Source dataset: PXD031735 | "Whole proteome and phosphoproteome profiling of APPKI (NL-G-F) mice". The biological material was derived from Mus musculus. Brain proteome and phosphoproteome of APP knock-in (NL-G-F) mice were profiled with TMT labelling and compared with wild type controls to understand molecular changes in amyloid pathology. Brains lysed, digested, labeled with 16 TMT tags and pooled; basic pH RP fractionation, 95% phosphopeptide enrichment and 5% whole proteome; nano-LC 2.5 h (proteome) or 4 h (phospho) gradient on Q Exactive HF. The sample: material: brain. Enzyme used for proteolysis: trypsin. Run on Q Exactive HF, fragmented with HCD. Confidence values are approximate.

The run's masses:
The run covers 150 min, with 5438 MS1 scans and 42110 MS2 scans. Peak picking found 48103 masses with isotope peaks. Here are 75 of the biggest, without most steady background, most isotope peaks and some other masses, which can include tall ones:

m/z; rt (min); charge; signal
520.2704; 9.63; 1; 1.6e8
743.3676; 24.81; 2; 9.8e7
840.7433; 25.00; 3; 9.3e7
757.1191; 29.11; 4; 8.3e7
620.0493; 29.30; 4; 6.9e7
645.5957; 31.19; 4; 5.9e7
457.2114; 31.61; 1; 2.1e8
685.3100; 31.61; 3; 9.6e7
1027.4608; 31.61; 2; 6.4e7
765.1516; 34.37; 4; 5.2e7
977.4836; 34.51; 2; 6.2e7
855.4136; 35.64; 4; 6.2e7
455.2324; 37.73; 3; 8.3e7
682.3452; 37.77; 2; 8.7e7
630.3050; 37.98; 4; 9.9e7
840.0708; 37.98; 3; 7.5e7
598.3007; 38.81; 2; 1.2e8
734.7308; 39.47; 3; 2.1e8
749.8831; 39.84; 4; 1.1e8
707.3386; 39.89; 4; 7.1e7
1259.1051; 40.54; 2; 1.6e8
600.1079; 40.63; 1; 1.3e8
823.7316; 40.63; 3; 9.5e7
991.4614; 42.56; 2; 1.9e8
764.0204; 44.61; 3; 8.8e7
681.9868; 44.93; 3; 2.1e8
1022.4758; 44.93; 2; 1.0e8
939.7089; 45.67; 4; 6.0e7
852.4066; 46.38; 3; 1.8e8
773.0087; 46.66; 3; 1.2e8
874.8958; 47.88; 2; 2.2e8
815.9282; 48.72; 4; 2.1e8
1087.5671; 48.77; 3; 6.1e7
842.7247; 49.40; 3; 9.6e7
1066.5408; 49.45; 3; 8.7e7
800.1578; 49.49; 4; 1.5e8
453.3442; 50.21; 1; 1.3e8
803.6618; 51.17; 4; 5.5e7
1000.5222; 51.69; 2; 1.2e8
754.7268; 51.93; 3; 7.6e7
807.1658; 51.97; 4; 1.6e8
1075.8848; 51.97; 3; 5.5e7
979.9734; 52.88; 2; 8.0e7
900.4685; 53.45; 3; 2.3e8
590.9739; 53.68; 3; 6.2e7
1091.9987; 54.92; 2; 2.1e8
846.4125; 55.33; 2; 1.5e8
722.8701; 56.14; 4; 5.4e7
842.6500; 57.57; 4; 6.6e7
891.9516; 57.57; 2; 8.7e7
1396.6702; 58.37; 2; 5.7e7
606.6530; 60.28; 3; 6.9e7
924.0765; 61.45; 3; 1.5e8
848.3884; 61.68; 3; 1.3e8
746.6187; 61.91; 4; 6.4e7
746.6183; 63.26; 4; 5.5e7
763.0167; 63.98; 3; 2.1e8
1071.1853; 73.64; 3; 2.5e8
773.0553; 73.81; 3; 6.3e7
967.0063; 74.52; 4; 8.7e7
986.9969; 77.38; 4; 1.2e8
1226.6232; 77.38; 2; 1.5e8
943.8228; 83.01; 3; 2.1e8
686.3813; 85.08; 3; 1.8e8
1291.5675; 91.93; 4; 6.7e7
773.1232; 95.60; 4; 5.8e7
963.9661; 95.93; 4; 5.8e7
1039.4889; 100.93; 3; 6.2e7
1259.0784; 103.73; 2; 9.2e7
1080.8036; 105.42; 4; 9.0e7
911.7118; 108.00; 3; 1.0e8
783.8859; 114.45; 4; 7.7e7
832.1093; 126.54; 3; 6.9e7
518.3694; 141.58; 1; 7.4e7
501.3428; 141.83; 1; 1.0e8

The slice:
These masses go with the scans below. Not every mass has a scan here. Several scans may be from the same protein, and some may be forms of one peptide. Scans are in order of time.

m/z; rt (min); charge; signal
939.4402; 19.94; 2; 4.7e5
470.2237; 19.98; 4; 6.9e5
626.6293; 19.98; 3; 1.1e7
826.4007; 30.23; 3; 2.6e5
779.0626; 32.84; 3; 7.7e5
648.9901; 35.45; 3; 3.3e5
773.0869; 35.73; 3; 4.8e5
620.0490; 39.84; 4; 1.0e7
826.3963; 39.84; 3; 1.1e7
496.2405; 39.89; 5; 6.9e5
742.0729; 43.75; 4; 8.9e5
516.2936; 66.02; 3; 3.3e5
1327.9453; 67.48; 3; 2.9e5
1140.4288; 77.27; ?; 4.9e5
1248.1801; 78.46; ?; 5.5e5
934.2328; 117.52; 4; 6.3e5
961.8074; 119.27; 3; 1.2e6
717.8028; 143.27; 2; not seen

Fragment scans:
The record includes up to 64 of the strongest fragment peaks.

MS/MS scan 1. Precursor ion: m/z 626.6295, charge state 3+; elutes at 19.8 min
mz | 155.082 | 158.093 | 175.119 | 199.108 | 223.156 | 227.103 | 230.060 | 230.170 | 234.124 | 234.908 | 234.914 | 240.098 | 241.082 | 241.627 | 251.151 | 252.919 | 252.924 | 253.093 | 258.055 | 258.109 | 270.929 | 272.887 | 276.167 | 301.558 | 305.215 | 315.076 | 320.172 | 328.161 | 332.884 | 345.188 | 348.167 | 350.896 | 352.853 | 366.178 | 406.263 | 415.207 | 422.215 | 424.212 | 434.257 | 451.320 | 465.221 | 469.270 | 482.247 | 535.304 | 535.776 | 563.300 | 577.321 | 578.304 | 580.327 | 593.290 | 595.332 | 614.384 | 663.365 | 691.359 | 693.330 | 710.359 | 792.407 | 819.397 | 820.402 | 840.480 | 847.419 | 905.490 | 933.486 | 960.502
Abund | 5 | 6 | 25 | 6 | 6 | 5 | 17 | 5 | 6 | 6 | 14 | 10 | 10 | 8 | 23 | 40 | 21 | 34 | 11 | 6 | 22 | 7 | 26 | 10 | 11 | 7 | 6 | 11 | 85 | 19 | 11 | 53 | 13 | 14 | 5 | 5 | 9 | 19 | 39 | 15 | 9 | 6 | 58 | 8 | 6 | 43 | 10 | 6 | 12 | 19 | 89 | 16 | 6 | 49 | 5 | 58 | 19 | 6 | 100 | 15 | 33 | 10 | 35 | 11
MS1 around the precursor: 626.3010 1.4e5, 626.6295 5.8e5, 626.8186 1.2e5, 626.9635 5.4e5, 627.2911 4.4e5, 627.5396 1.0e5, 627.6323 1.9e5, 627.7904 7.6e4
What each peak is: 175.119 [y1] | 276.167 [y2] | 434.257 [b1] | 563.300 [b2] | 691.359 [b3] | 820.402 [b4] | 933.486 [b5] | 535.776 [b6^2] | 593.290 [b7^2] | 158.093 [y1-17] | 345.188 [y3-98] | 482.247 [y4-98] | 241.627 [y4-98^2] | 595.332 [y5-98] | 710.359 [y6-98] | 847.419 [y7-98] | 424.212 [y7-98^2] | 960.502 [y8-98] | 406.263 [a1] | 535.304 [a2] | 663.365 [a3] | 792.407 [a4] | 905.490 [a5] | 223.156 [int LH-28] | 240.098 [int EQ-18] | 251.151 [int LH] | 253.093 [int HD] | 258.109 [int EQ] | 366.178 [int LHD] | 305.215 [tag ion]
Candidate sequences:
1. [TMTpro]-EEQELHDIHS[Phospho]TR (prob. 0.95)
Protein: Neuronal membrane glycoprotein M6-a (Gpm6a, P35802)

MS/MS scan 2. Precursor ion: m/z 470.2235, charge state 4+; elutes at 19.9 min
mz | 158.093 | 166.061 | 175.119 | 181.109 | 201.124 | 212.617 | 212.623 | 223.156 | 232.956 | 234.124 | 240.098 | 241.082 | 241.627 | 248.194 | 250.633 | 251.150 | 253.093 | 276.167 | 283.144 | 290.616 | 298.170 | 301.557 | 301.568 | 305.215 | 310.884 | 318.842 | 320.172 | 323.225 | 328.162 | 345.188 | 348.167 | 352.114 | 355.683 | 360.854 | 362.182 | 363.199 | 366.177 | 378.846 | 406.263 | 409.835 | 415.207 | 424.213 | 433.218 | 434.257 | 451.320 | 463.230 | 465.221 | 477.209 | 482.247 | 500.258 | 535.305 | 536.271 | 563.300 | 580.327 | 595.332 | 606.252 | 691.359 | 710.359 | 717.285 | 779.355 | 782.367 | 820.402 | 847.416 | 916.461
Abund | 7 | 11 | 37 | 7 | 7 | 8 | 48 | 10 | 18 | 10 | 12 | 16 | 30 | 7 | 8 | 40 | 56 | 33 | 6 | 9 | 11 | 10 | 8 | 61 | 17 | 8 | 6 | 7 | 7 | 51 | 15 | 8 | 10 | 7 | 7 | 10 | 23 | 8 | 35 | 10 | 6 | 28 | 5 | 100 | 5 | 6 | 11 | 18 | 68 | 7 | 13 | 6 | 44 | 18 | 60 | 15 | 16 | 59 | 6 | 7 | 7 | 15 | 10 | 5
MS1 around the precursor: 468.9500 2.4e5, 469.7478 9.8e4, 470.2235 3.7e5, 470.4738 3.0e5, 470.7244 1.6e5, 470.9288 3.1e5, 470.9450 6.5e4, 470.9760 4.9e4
The same neutral mass as scan 1, at another charge and at about the same time. Shared peaks include that scan's b1, b2, b3, b4, y1 and y2.
What each peak is: 175.119 [y1] | 276.167 [y2] | 290.616 [y4^2] | 434.257 [b1] | 563.300 [b2] | 691.359 [b3] | 820.402 [b4] | 158.093 [y1-17] | 345.188 [y3-98] | 482.247 [y4-98] | 241.627 [y4-98^2] | 595.332 [y5-98] | 298.170 [y5-98^2] | 710.359 [y6-98] | 355.683 [y6-98^2] | 847.416 [y7-98] | 424.213 [y7-98^2] | 916.461 [b5-17] | 406.263 [a1] | 535.305 [a2] | 223.156 [int LH-28] | 251.150 [int LH] | 253.093 [int HD] | 366.177 [int LHD] | 305.215 [tag ion]
Candidate sequences:
1. [TMTpro]-EEQELHDIHS[Phospho]TR (prob. 0.95)
Protein: Neuronal membrane glycoprotein M6-a (Gpm6a, P35802)

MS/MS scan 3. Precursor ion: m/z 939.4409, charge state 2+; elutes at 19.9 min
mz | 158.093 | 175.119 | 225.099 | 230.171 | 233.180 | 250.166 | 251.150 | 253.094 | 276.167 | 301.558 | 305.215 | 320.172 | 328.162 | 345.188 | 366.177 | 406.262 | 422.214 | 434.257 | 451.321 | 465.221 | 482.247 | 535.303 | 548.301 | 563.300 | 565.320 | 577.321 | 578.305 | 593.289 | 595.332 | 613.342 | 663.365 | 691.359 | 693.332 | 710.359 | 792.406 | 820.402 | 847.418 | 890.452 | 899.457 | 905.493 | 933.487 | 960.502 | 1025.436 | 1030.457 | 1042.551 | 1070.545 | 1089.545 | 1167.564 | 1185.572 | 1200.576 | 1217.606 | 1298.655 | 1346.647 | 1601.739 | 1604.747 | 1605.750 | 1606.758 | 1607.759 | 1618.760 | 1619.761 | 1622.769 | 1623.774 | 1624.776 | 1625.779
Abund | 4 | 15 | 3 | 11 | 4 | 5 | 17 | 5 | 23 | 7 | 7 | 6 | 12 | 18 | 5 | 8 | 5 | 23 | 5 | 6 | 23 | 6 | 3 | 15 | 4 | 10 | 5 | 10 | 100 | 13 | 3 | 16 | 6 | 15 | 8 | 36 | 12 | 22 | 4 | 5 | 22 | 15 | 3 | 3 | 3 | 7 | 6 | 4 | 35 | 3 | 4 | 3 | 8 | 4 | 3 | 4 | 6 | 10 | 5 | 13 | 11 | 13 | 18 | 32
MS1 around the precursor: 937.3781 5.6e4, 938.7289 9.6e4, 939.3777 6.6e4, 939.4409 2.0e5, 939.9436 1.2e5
The same neutral mass as scan 1, at another charge and at about the same time. Recurring here: scan 1's b1, b2, b3, b4, b5, b7^2, y1 and y2.
What each peak is: 175.119 [y1] | 276.167 [y2] | 434.257 [b1] | 563.300 [b2] | 691.359 [b3] | 820.402 [b4] | 933.487 [b5] | 1070.545 [b6] | 1185.572 [b7] | 593.289 [b7^2] | 1298.655 [b8] | 158.093 [y1-17] | 345.188 [y3-98] | 482.247 [y4-98] | 595.332 [y5-98] | 710.359 [y6-98] | 847.418 [y7-98] | 960.502 [y8-98] | 1089.545 [y9-98] | 1217.606 [y10-98] | 1346.647 [y11-98] | 1167.564 [b7-18] | 406.262 [a1] | 535.303 [a2] | 663.365 [a3] | 792.406 [a4] | 905.493 [a5] | 1042.551 [a6] | 890.452 [parent-98^2] | 225.099 [int HD-28] | 251.150 [int LH] | 253.094 [int HD] | 366.177 [int LHD] | 305.215 [tag ion]
Candidate sequences:
1. [TMTpro]-EEQELHDIHS[Phospho]TR (prob. 0.95)
Protein: Neuronal membrane glycoprotein M6-a (Gpm6a, P35802)

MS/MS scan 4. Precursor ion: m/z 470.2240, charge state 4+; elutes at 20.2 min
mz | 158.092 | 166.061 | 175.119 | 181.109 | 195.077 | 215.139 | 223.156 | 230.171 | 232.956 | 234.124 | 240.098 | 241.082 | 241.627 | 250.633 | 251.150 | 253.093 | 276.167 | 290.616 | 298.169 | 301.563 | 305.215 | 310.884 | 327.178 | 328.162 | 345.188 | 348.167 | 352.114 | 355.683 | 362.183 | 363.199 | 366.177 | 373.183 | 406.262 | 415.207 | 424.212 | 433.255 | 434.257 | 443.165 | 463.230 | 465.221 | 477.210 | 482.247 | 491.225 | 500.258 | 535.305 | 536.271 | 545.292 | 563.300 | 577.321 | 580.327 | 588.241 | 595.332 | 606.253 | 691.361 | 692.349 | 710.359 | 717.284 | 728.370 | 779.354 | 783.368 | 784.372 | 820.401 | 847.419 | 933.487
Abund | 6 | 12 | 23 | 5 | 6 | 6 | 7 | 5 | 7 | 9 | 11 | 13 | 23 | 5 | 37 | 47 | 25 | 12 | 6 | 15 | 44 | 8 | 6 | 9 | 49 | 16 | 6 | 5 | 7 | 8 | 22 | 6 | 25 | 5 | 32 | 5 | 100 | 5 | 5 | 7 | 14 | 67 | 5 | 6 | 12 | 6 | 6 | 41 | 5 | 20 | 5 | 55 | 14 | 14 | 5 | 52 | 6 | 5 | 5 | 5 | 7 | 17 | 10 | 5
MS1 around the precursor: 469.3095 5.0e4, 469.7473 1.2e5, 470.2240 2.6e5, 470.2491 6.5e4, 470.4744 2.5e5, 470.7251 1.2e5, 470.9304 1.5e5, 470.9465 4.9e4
Same neutral mass as scan 1, at another charge and at about the same time. The peaks in common include scan 1's b1, b2, b3, b4, b5, y1 and y2.
What each peak is: 175.119 [y1] | 276.167 [y2] | 443.165 [y3] | 290.616 [y4^2] | 434.257 [b1] | 563.300 [b2] | 691.361 [b3] | 820.401 [b4] | 933.487 [b5] | 158.092 [y1-17] | 345.188 [y3-98] | 482.247 [y4-98] | 241.627 [y4-98^2] | 595.332 [y5-98] | 298.169 [y5-98^2] | 710.359 [y6-98] | 355.683 [y6-98^2] | 847.419 [y7-98] | 424.212 [y7-98^2] | 545.292 [b2-18] | 406.262 [a1] | 535.305 [a2] | 223.156 [int LH-28] | 251.150 [int LH] | 253.093 [int HD] | 366.177 [int LHD] | 305.215 [tag ion]
Candidate sequences:
1. [TMTpro]-EEQELHDIHS[Phospho]TR (prob. 0.95)
Protein: Neuronal membrane glycoprotein M6-a (Gpm6a, P35802)

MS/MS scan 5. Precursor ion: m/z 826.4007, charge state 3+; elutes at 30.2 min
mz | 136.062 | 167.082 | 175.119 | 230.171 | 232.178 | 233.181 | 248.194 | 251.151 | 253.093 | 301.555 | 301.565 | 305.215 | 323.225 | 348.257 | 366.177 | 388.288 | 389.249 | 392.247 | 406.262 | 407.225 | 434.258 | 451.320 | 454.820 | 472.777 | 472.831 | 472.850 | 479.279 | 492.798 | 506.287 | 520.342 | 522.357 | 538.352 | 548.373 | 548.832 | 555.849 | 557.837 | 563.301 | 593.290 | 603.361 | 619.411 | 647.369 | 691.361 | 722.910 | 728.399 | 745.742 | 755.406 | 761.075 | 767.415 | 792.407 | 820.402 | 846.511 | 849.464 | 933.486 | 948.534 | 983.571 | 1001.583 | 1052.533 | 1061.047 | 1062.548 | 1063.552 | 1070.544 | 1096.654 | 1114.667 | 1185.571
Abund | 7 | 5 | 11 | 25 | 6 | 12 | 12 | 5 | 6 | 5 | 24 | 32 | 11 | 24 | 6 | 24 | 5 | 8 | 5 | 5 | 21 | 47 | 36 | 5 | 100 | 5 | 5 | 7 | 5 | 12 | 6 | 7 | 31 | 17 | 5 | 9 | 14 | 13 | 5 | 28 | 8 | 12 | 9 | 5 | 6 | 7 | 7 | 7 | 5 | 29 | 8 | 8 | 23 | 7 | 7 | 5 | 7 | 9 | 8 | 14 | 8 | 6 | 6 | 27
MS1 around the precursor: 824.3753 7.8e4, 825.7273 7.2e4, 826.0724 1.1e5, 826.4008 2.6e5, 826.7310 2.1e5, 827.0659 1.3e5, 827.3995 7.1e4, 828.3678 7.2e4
Relative to scan 3, the neutral mass is about 599.31 Da heavier. Shared peaks include that scan's b1, b2, b3, b4, b5, b6, b7 and b7^2.
What each peak is: 451.320 [y1] | 538.352 [y2] | 434.258 [b1] | 563.301 [b2] | 691.361 [b3] | 820.402 [b4] | 933.486 [b5] | 1070.544 [b6] | 1185.571 [b7] | 593.290 [b7^2] | 520.342 [y2-18] | 389.249 [y4-98^2] | 1052.533 [b6-18] | 406.262 [a1] | 792.407 [a4] | 366.177 [int LHD] | 305.215 [tag ion]
Candidate sequences:
1. [TMTpro]-EEQELHDIHS[Phospho]T[Phospho]RSK[TMTpro] (prob. 0.55)
2. [TMTpro]-EEQELHDIHS[Phospho]TRS[Phospho]K[TMTpro] (prob. 0.30)
3. [TMTpro]-EEQELHDIHST[Phospho]RS[Phospho]K[TMTpro] (prob. 0.10)
The peaks do not settle the modification site.
Protein: Neuronal membrane glycoprotein M6-a (Gpm6a, P35802)

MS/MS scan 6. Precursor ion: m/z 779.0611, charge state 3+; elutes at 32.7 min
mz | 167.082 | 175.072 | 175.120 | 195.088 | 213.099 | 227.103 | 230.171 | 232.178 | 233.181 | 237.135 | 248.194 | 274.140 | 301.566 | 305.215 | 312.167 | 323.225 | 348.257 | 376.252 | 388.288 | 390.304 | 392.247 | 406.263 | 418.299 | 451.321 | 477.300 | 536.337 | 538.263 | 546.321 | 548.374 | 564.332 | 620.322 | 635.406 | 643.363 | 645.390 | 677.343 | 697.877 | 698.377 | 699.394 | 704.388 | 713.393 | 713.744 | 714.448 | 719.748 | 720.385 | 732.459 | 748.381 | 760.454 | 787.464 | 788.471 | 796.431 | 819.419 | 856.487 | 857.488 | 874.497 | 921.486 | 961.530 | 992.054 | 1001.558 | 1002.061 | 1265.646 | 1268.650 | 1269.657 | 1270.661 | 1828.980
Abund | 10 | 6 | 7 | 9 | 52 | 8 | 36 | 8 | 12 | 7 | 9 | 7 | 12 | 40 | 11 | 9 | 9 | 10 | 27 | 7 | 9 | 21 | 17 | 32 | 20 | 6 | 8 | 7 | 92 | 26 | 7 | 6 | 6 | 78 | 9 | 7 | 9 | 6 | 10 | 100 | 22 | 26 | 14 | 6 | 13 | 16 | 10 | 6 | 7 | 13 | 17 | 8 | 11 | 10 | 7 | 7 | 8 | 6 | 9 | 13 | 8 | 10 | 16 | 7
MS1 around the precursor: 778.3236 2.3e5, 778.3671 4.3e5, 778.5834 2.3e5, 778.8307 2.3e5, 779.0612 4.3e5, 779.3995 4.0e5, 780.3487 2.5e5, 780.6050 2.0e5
What each peak is: 451.321 [y1] | 548.374 [y2] | 406.263 [b1] | 477.300 [b2] | 564.332 [b3] | 760.454 [b5] | 874.497 [b6] | 961.530 [b7] | 643.363 [b10^2] | 714.448 [y4-98] | 546.321 [b3-18] | 856.487 [b6-18] | 713.393 [b12-98^2] | 536.337 [a3] | 732.459 [a5] | 305.215 [tag ion]
Candidate sequences:
1. [TMTpro]-TASPVNSPARGT[Phospho]PS[Phospho]PK[TMTpro] (prob. 0.90)
2. [TMTpro]-TASPVNS[Phospho]PARGT[Phospho]PSPK[TMTpro] (prob. 0.05)
The peaks do not settle the modification site.
Protein: Fibronectin type III and SPRY domain-containing protein 1 (Fsd1, Q7TPM6)

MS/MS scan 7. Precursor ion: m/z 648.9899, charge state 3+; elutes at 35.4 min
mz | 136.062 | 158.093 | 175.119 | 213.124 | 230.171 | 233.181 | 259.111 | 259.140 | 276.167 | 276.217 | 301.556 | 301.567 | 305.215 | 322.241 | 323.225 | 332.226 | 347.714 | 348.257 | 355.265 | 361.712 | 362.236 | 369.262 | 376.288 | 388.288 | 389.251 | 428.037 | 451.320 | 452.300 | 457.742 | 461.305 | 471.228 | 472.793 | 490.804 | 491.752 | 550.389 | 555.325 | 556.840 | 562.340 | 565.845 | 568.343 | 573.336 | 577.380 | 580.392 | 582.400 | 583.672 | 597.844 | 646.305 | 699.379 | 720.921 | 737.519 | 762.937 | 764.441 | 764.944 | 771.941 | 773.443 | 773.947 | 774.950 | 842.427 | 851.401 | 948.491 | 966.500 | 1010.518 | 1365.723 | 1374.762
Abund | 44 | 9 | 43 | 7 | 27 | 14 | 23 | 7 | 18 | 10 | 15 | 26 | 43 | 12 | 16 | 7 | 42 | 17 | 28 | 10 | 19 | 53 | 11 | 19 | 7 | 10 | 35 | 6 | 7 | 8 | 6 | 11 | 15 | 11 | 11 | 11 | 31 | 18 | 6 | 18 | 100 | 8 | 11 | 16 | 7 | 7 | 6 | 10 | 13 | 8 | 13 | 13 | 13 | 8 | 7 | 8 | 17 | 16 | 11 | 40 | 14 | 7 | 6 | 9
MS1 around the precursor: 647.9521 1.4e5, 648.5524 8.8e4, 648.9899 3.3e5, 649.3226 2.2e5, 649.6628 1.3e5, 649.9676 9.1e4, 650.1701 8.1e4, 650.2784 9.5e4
What each peak is: 175.119 [y1] | 276.167 [y2] | 389.251 [y3] | 573.336 [y5] | 737.519 [b1] | 369.262 [b1^2] | 158.093 [y1-17] | 259.140 [y2-17] | 555.325 [y5-18] | 699.379 [y7-98] | 452.300 [b3-98^2] | 305.215 [tag ion]
Candidate sequences:
1. [TMTpro]-K[TMTpro]PS[Phospho]M[Oxidation]GS[Phospho]PSLTR (prob. 0.90)
Protein: Tubby-related protein 4 (Tulp4, Q9JIL5)

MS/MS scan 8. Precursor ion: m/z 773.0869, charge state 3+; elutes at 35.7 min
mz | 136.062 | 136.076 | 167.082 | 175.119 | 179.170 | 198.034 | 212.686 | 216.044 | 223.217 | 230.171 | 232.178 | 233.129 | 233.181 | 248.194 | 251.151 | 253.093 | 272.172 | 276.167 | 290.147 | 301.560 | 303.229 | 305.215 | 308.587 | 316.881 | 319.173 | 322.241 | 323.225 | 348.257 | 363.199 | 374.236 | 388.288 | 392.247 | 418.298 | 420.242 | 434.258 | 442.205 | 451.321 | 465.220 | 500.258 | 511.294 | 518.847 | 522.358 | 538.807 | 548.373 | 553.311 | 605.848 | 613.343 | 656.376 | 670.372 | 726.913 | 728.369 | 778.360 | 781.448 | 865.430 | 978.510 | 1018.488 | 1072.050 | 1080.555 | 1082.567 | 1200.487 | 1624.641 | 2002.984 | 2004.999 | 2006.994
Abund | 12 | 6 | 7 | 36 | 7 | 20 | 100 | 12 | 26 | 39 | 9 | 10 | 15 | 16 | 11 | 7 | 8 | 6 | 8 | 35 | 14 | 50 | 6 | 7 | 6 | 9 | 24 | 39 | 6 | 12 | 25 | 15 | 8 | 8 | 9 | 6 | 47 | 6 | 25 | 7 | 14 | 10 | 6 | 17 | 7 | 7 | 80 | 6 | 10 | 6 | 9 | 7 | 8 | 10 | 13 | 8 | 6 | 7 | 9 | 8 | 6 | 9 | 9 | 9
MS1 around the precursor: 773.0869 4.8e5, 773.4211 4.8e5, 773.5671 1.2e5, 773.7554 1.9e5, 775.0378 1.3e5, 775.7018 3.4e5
What each peak is: 175.119 [y1] | 276.167 [y2] | 363.199 [y3] | 500.258 [y4] | 613.343 [y5] | 728.369 [y6] | 865.430 [y7] | 978.510 [y8] | 392.247 [b1] | 605.848 [b5^2] | 670.372 [b6^2] | 726.913 [b7^2] | 305.215 [tag ion]
Candidate sequences:
1. [TMTpro]-SK[TMTpro]EEQELHDIHSTR (prob. 0.99)
Protein: Neuronal membrane glycoprotein M6-a (Gpm6a, P35802)

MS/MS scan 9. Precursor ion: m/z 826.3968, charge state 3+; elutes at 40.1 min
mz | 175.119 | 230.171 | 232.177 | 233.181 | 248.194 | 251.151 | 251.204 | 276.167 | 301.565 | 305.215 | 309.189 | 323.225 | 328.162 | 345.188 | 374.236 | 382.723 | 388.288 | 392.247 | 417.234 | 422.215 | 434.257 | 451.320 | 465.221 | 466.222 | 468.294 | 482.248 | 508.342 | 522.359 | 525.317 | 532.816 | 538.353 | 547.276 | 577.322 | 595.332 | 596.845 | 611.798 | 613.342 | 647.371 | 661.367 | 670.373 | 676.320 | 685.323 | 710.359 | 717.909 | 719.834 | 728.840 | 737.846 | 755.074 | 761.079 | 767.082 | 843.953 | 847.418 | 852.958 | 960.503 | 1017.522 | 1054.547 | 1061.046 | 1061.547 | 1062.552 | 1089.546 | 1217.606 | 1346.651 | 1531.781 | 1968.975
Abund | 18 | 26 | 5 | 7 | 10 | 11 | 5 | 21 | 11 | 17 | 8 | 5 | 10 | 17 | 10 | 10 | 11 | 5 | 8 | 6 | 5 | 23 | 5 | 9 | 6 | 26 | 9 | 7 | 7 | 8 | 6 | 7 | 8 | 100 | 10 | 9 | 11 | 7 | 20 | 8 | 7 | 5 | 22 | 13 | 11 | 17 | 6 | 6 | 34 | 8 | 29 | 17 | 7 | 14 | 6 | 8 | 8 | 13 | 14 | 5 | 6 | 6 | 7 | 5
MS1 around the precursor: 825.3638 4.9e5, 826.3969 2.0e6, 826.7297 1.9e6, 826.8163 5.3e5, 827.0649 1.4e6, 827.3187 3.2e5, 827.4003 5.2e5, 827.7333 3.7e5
What each peak is: 175.119 [y1] | 276.167 [y2] | 710.359 [b6^2] | 345.188 [y3-98] | 482.248 [y4-98] | 595.332 [y5-98] | 847.418 [y7-98] | 960.503 [y8-98] | 1089.546 [y9-98] | 1217.606 [y10-98] | 1346.651 [y11-98] | 468.294 [b3-98^2] | 532.816 [b4-98^2] | 596.845 [b5-98^2] | 661.367 [b6-98^2] | 717.909 [b7-98^2] | 843.953 [b9-98^2] | 251.151 [int LH] | 305.215 [tag ion]
Candidate sequences:
1. [TMTpro]-S[Phospho]K[TMTpro]EEQELHDIHS[Phospho]TR (prob. 0.98)
Protein: Neuronal membrane glycoprotein M6-a (Gpm6a, P35802)

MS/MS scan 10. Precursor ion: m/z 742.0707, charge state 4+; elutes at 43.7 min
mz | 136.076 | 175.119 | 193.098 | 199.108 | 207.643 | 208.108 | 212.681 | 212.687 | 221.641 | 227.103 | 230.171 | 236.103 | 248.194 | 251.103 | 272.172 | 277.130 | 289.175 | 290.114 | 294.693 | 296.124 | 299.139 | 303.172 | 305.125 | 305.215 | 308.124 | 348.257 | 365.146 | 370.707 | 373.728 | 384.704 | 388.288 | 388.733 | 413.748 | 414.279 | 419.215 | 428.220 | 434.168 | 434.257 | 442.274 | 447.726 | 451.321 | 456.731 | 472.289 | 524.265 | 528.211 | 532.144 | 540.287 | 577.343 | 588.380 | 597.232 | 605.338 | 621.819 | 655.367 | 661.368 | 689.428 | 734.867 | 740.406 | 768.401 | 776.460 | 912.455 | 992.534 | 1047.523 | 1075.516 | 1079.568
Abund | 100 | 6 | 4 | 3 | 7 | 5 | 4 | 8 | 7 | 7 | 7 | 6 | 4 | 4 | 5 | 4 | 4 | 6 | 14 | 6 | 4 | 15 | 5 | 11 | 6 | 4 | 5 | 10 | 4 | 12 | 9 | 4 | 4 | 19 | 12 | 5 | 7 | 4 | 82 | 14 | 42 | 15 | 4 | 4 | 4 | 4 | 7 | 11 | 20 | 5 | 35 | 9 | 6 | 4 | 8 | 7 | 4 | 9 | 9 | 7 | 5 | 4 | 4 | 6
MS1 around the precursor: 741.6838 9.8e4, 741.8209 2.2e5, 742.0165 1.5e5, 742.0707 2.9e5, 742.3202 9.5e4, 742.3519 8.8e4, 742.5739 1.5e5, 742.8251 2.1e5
What each peak is: 451.321 [y1] | 588.380 [y2] | 294.693 [y2^2] | 689.428 [y3] | 776.460 [y4] | 388.733 [y4^2] | 992.534 [y6] | 1079.568 [y7] | 540.287 [y7^2] | 621.819 [y8^2] | 734.867 [y10^2] | 442.274 [b1] | 221.641 [b1^2] | 605.338 [b2] | 303.172 [b2^2] | 768.401 [b3] | 384.704 [b3^2] | 428.220 [b4^2] | 912.455 [b5] | 456.731 [b5^2] | 1075.516 [b6] | 419.215 [b4-18^2] | 447.726 [b5-18^2] | 414.279 [a1] | 577.343 [a2] | 740.406 [a3] | 1047.523 [a6] | 199.108 [int PE-28] | 227.103 [int PE] | 251.103 [int YS] | 290.114 [int YSG-18] | 308.124 [int YSG] | 136.076 [immonium Y] | 305.215 [tag ion]
Candidate sequences:
1. [TMTpro]-HYYSGYS[Phospho]SS[Phospho]PEYSSESTHK[TMTpro] with an M+1 precursor (prob. 0.45)
2. [TMTpro]-HYYSGYSS[Phospho]S[Phospho]PEYSSESTHK[TMTpro] with an M+1 precursor (prob. 0.35)
3. [TMTpro]-HYYSGYS[Phospho]S[Phospho]SPEYSSESTHK[TMTpro] with an M+1 precursor (prob. 0.10)
The peaks do not settle the modification site.
Protein: Protein phosphatase 1 regulatory subunit 29 (Elfn2, Q68FM6)

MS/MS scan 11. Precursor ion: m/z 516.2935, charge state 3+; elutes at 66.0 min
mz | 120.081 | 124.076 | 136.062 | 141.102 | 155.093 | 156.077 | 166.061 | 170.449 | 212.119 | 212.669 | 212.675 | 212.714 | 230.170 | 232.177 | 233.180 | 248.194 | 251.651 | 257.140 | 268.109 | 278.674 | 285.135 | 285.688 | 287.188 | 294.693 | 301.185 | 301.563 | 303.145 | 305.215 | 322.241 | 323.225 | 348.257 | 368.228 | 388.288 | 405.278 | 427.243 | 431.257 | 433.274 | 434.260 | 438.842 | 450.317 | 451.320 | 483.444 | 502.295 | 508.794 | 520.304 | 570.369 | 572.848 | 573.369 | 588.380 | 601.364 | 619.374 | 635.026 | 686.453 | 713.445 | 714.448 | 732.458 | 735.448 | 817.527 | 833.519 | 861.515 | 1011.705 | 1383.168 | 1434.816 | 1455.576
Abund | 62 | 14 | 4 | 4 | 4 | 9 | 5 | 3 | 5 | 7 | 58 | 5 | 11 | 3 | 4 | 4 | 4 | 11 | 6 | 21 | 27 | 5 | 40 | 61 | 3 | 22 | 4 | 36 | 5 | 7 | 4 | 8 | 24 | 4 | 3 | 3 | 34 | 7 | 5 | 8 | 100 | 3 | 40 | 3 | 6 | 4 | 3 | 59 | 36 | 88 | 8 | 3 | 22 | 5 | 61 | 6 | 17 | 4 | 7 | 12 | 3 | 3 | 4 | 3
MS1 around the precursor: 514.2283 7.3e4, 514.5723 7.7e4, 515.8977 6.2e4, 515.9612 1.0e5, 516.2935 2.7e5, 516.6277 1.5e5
What each peak is: 451.320 [y1] | 588.380 [y2] | 294.693 [y2^2] | 735.448 [y3] | 368.228 [y3^2] | 433.274 [b1] | 570.369 [y2-18] | 502.295 [b2-98] | 601.364 [b3-98] | 714.448 [b4-98] | 861.515 [b5-98] | 405.278 [a1] | 257.140 [int FH-28] | 285.135 [int FH] | 120.081 [immonium F] | 305.215 [tag ion]
Candidate sequences:
1. [TMTpro]-QS[Phospho]VIFHK[TMTpro] (prob. 0.99)
Protein: Muscarinic acetylcholine receptor M3 (Chrm3, Q9ERZ3)

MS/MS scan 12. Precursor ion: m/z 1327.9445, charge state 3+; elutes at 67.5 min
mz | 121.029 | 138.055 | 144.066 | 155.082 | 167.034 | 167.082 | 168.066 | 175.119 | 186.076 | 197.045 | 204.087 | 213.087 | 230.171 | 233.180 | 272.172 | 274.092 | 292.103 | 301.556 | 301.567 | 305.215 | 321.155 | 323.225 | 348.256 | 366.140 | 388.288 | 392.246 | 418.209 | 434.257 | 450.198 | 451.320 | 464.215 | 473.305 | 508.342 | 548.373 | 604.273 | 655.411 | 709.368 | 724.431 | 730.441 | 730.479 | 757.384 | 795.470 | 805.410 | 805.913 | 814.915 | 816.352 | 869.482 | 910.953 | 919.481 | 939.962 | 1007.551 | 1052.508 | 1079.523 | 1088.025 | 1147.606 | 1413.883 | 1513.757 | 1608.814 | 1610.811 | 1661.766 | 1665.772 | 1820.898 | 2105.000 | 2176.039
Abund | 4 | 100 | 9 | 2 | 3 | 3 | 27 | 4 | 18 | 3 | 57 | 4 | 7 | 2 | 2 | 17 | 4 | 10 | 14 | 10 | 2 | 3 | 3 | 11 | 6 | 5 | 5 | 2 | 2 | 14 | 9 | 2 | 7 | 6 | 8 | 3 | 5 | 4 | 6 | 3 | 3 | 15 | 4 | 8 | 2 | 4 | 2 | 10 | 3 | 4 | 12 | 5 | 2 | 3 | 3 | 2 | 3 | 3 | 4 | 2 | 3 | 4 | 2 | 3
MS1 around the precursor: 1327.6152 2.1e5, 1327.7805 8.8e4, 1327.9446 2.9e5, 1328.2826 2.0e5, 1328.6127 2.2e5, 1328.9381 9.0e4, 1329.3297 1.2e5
What each peak is: 451.320 [y1] | 508.342 [y2] | 655.411 [y3] | 392.246 [b1] | 709.368 [b4] | 1608.814 [b14] | 1820.898 [b16] | 910.953 [b16^2] | 1052.508 [b19^2] | 1088.025 [b20^2] | 724.431 [y4-98] | 795.470 [y5-98] | 1007.551 [y7-98] | 919.481 [b6-17] | 1079.523 [b20-17^2] | 305.215 [tag ion]
Candidate sequences:
1. [TMTpro]-SSTEARPGTSTAGTPDGPEAPPGPDAS[Phospho]PDAS[Phospho]FGK[TMTpro] with an M+1 precursor (prob. 0.90)
Protein: Membrane-associated phosphatidylinositol transfer protein 1 (Pitpnm1, O35954)

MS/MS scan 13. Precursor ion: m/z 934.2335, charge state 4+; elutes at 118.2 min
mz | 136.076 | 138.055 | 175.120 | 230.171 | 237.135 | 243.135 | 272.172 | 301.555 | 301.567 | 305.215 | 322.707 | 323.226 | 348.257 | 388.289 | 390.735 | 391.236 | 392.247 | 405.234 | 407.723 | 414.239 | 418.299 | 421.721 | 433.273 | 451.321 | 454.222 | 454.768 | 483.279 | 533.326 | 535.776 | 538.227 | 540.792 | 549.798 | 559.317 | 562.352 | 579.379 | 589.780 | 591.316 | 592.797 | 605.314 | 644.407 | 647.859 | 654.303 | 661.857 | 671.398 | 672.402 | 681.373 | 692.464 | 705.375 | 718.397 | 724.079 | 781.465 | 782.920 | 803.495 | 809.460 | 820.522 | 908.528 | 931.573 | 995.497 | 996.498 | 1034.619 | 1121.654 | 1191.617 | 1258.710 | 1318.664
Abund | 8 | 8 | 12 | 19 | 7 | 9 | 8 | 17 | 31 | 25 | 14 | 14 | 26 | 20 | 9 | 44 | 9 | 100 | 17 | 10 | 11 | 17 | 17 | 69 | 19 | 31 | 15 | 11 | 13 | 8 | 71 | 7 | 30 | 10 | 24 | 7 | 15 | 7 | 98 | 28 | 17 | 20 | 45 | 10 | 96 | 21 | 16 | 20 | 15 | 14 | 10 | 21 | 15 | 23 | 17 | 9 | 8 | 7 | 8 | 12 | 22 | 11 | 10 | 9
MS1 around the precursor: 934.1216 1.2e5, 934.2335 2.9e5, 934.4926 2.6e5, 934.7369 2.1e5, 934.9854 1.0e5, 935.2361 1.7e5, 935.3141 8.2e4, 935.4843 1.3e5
What each peak is: 451.321 [y1] | 579.379 [y2] | 692.464 [y3] | 820.522 [y4] | 1034.619 [y6] | 1121.654 [y7] | 1258.710 [y8] | 433.273 [b1] | 454.222 [b5^2] | 589.780 [b8^2] | 654.303 [b9^2] | 562.352 [y2-17] | 803.495 [y4-17] | 559.317 [b3-98] | 672.402 [b4-98] | 809.460 [b5-98] | 405.234 [b5-98^2] | 908.528 [b6-98] | 454.768 [b6-98^2] | 483.279 [b7-98^2] | 540.792 [b8-98^2] | 605.314 [b9-98^2] | 661.857 [b10-98^2] | 718.397 [b11-98^2] | 782.920 [b12-98^2] | 237.135 [int HV] | 243.135 [int EI] | 305.215 [tag ion]
Candidate sequences:
1. [TMTpro]-QGS[Phospho]LHVGDEILEINGTNVTNHSVDQLQK[TMTpro] (prob. 0.99)
Protein: 55 kDa erythrocyte membrane protein (Mpp1, P70290)

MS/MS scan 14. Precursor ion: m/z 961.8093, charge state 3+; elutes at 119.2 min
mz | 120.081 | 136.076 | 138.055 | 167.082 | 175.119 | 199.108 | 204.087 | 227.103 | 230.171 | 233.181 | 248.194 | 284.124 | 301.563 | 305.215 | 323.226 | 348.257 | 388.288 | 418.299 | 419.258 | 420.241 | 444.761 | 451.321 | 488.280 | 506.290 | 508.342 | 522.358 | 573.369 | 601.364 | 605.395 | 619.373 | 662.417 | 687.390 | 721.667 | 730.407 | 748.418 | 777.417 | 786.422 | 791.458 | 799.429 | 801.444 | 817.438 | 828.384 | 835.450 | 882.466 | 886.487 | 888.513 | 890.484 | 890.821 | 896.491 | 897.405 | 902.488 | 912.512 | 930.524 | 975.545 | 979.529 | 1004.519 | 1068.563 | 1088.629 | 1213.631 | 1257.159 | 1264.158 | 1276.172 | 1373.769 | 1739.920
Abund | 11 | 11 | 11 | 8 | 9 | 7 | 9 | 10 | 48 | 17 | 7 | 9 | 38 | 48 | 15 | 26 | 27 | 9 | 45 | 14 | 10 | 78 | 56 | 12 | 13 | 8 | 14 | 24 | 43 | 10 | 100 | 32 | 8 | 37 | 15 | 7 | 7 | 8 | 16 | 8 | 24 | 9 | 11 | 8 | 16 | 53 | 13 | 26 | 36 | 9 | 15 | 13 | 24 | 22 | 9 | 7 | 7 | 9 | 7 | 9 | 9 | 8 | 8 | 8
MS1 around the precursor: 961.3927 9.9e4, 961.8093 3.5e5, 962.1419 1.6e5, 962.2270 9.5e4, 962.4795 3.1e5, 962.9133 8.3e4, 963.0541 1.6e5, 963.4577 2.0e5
What each peak is: 451.321 [y1] | 508.342 [y2] | 605.395 [y3] | 662.417 [y4] | 791.458 [y5] | 888.513 [y6] | 444.761 [y6^2] | 975.545 [y7] | 488.280 [y7^2] | 1088.629 [y8] | 1373.769 [y10] | 687.390 [y10^2] | 801.444 [y12^2] | 419.258 [b1] | 506.290 [b2] | 619.373 [b3] | 748.418 [b4] | 835.450 [b5] | 601.364 [b3-18] | 730.407 [b4-18] | 817.438 [b5-18] | 930.524 [b6-18] | 199.108 [int PE-28] | 227.103 [int PE] | 284.124 [int PEG] | 305.215 [tag ion]
Candidate sequences:
1. [TMTpro]-NSLESIS[Phospho]S[Phospho]IDRELSPEGPGK[TMTpro] (prob. 0.25)
2. [TMTpro]-NSLES[Phospho]ISS[Phospho]IDRELSPEGPGK[TMTpro] (prob. 0.25)
3. [TMTpro]-NSLES[Phospho]IS[Phospho]SIDRELSPEGPGK[TMTpro] (prob. 0.20)
4. [TMTpro]-NS[Phospho]LESISS[Phospho]IDRELSPEGPGK[TMTpro] (prob. 0.10)
The peaks do not settle the modification site.
Protein: Protein scribble homolog (Scrib, Q80U72)

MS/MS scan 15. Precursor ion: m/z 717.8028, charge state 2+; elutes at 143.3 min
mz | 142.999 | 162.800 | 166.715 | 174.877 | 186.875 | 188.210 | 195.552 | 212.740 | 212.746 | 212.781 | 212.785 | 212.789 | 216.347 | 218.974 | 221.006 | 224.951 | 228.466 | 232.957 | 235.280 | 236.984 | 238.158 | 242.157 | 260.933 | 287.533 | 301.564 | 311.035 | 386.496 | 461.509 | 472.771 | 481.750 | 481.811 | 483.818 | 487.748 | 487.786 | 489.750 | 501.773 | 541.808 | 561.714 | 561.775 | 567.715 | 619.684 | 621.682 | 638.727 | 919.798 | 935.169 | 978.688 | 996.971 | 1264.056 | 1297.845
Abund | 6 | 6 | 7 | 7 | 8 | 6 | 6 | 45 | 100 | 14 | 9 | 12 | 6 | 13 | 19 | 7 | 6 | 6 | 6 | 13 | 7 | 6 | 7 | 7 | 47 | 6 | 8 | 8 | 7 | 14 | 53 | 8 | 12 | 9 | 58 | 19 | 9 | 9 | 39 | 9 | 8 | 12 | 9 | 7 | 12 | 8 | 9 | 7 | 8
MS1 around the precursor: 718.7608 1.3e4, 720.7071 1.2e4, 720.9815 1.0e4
What each peak is: no ion series assigned
Candidate sequences: unidentified

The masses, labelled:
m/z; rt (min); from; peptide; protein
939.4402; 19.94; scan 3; [TMTpro]-EEQELHDIHS[Phospho]TR; Gpm6a
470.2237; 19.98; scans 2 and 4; [TMTpro]-EEQELHDIHS[Phospho]TR; Gpm6a
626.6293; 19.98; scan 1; [TMTpro]-EEQELHDIHS[Phospho]TR; Gpm6a
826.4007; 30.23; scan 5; [TMTpro]-EEQELHDIHS[Phospho]T[Phospho]RSK[TMTpro] (site uncertain); Gpm6a
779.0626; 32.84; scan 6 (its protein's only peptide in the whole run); [TMTpro]-TASPVNSPARGT[Phospho]PS[Phospho]PK[TMTpro] (site uncertain); Fsd1 (rests on one peptide)
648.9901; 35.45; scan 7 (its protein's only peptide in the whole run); [TMTpro]-K[TMTpro]PS[Phospho]M[Oxidation]GS[Phospho]PSLTR; Tulp4 (rests on one peptide)
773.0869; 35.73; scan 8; [TMTpro]-SK[TMTpro]EEQELHDIHSTR; Gpm6a
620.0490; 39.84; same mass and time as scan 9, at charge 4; [TMTpro]-S[Phospho]K[TMTpro]EEQELHDIHS[Phospho]TR; Gpm6a
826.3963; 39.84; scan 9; [TMTpro]-S[Phospho]K[TMTpro]EEQELHDIHS[Phospho]TR; Gpm6a
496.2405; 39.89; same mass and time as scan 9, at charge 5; [TMTpro]-S[Phospho]K[TMTpro]EEQELHDIHS[Phospho]TR; Gpm6a
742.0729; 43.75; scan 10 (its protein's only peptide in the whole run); [TMTpro]-HYYSGYS[Phospho]SS[Phospho]PEYSSESTHK[TMTpro] with an M+1 precursor (site uncertain); Elfn2 (rests on one peptide)
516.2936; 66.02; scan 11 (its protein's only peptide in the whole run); [TMTpro]-QS[Phospho]VIFHK[TMTpro]; Chrm3 (rests on one peptide)
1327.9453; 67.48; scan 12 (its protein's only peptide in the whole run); [TMTpro]-SSTEARPGTSTAGTPDGPEAPPGPDAS[Phospho]PDAS[Phospho]FGK[TMTpro] with an M+1 precursor; Pitpnm1 (rests on one peptide)
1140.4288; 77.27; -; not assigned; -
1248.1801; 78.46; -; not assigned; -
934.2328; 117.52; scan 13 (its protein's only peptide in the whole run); [TMTpro]-QGS[Phospho]LHVGDEILEINGTNVTNHSVDQLQK[TMTpro]; Mpp1 (rests on one peptide)
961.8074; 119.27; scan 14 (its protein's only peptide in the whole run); [TMTpro]-NSLESIS[Phospho]S[Phospho]IDRELSPEGPGK[TMTpro] (site uncertain); Scrib (rests on one peptide)
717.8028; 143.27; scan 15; not assigned; -

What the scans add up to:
- Scans 1, 2, 3, 4, 5, 8 and 9: 3 peptides of Neuronal membrane glycoprotein M6-a (Gpm6a, P35802). These scans cover residues 256-271 of its 278 residues.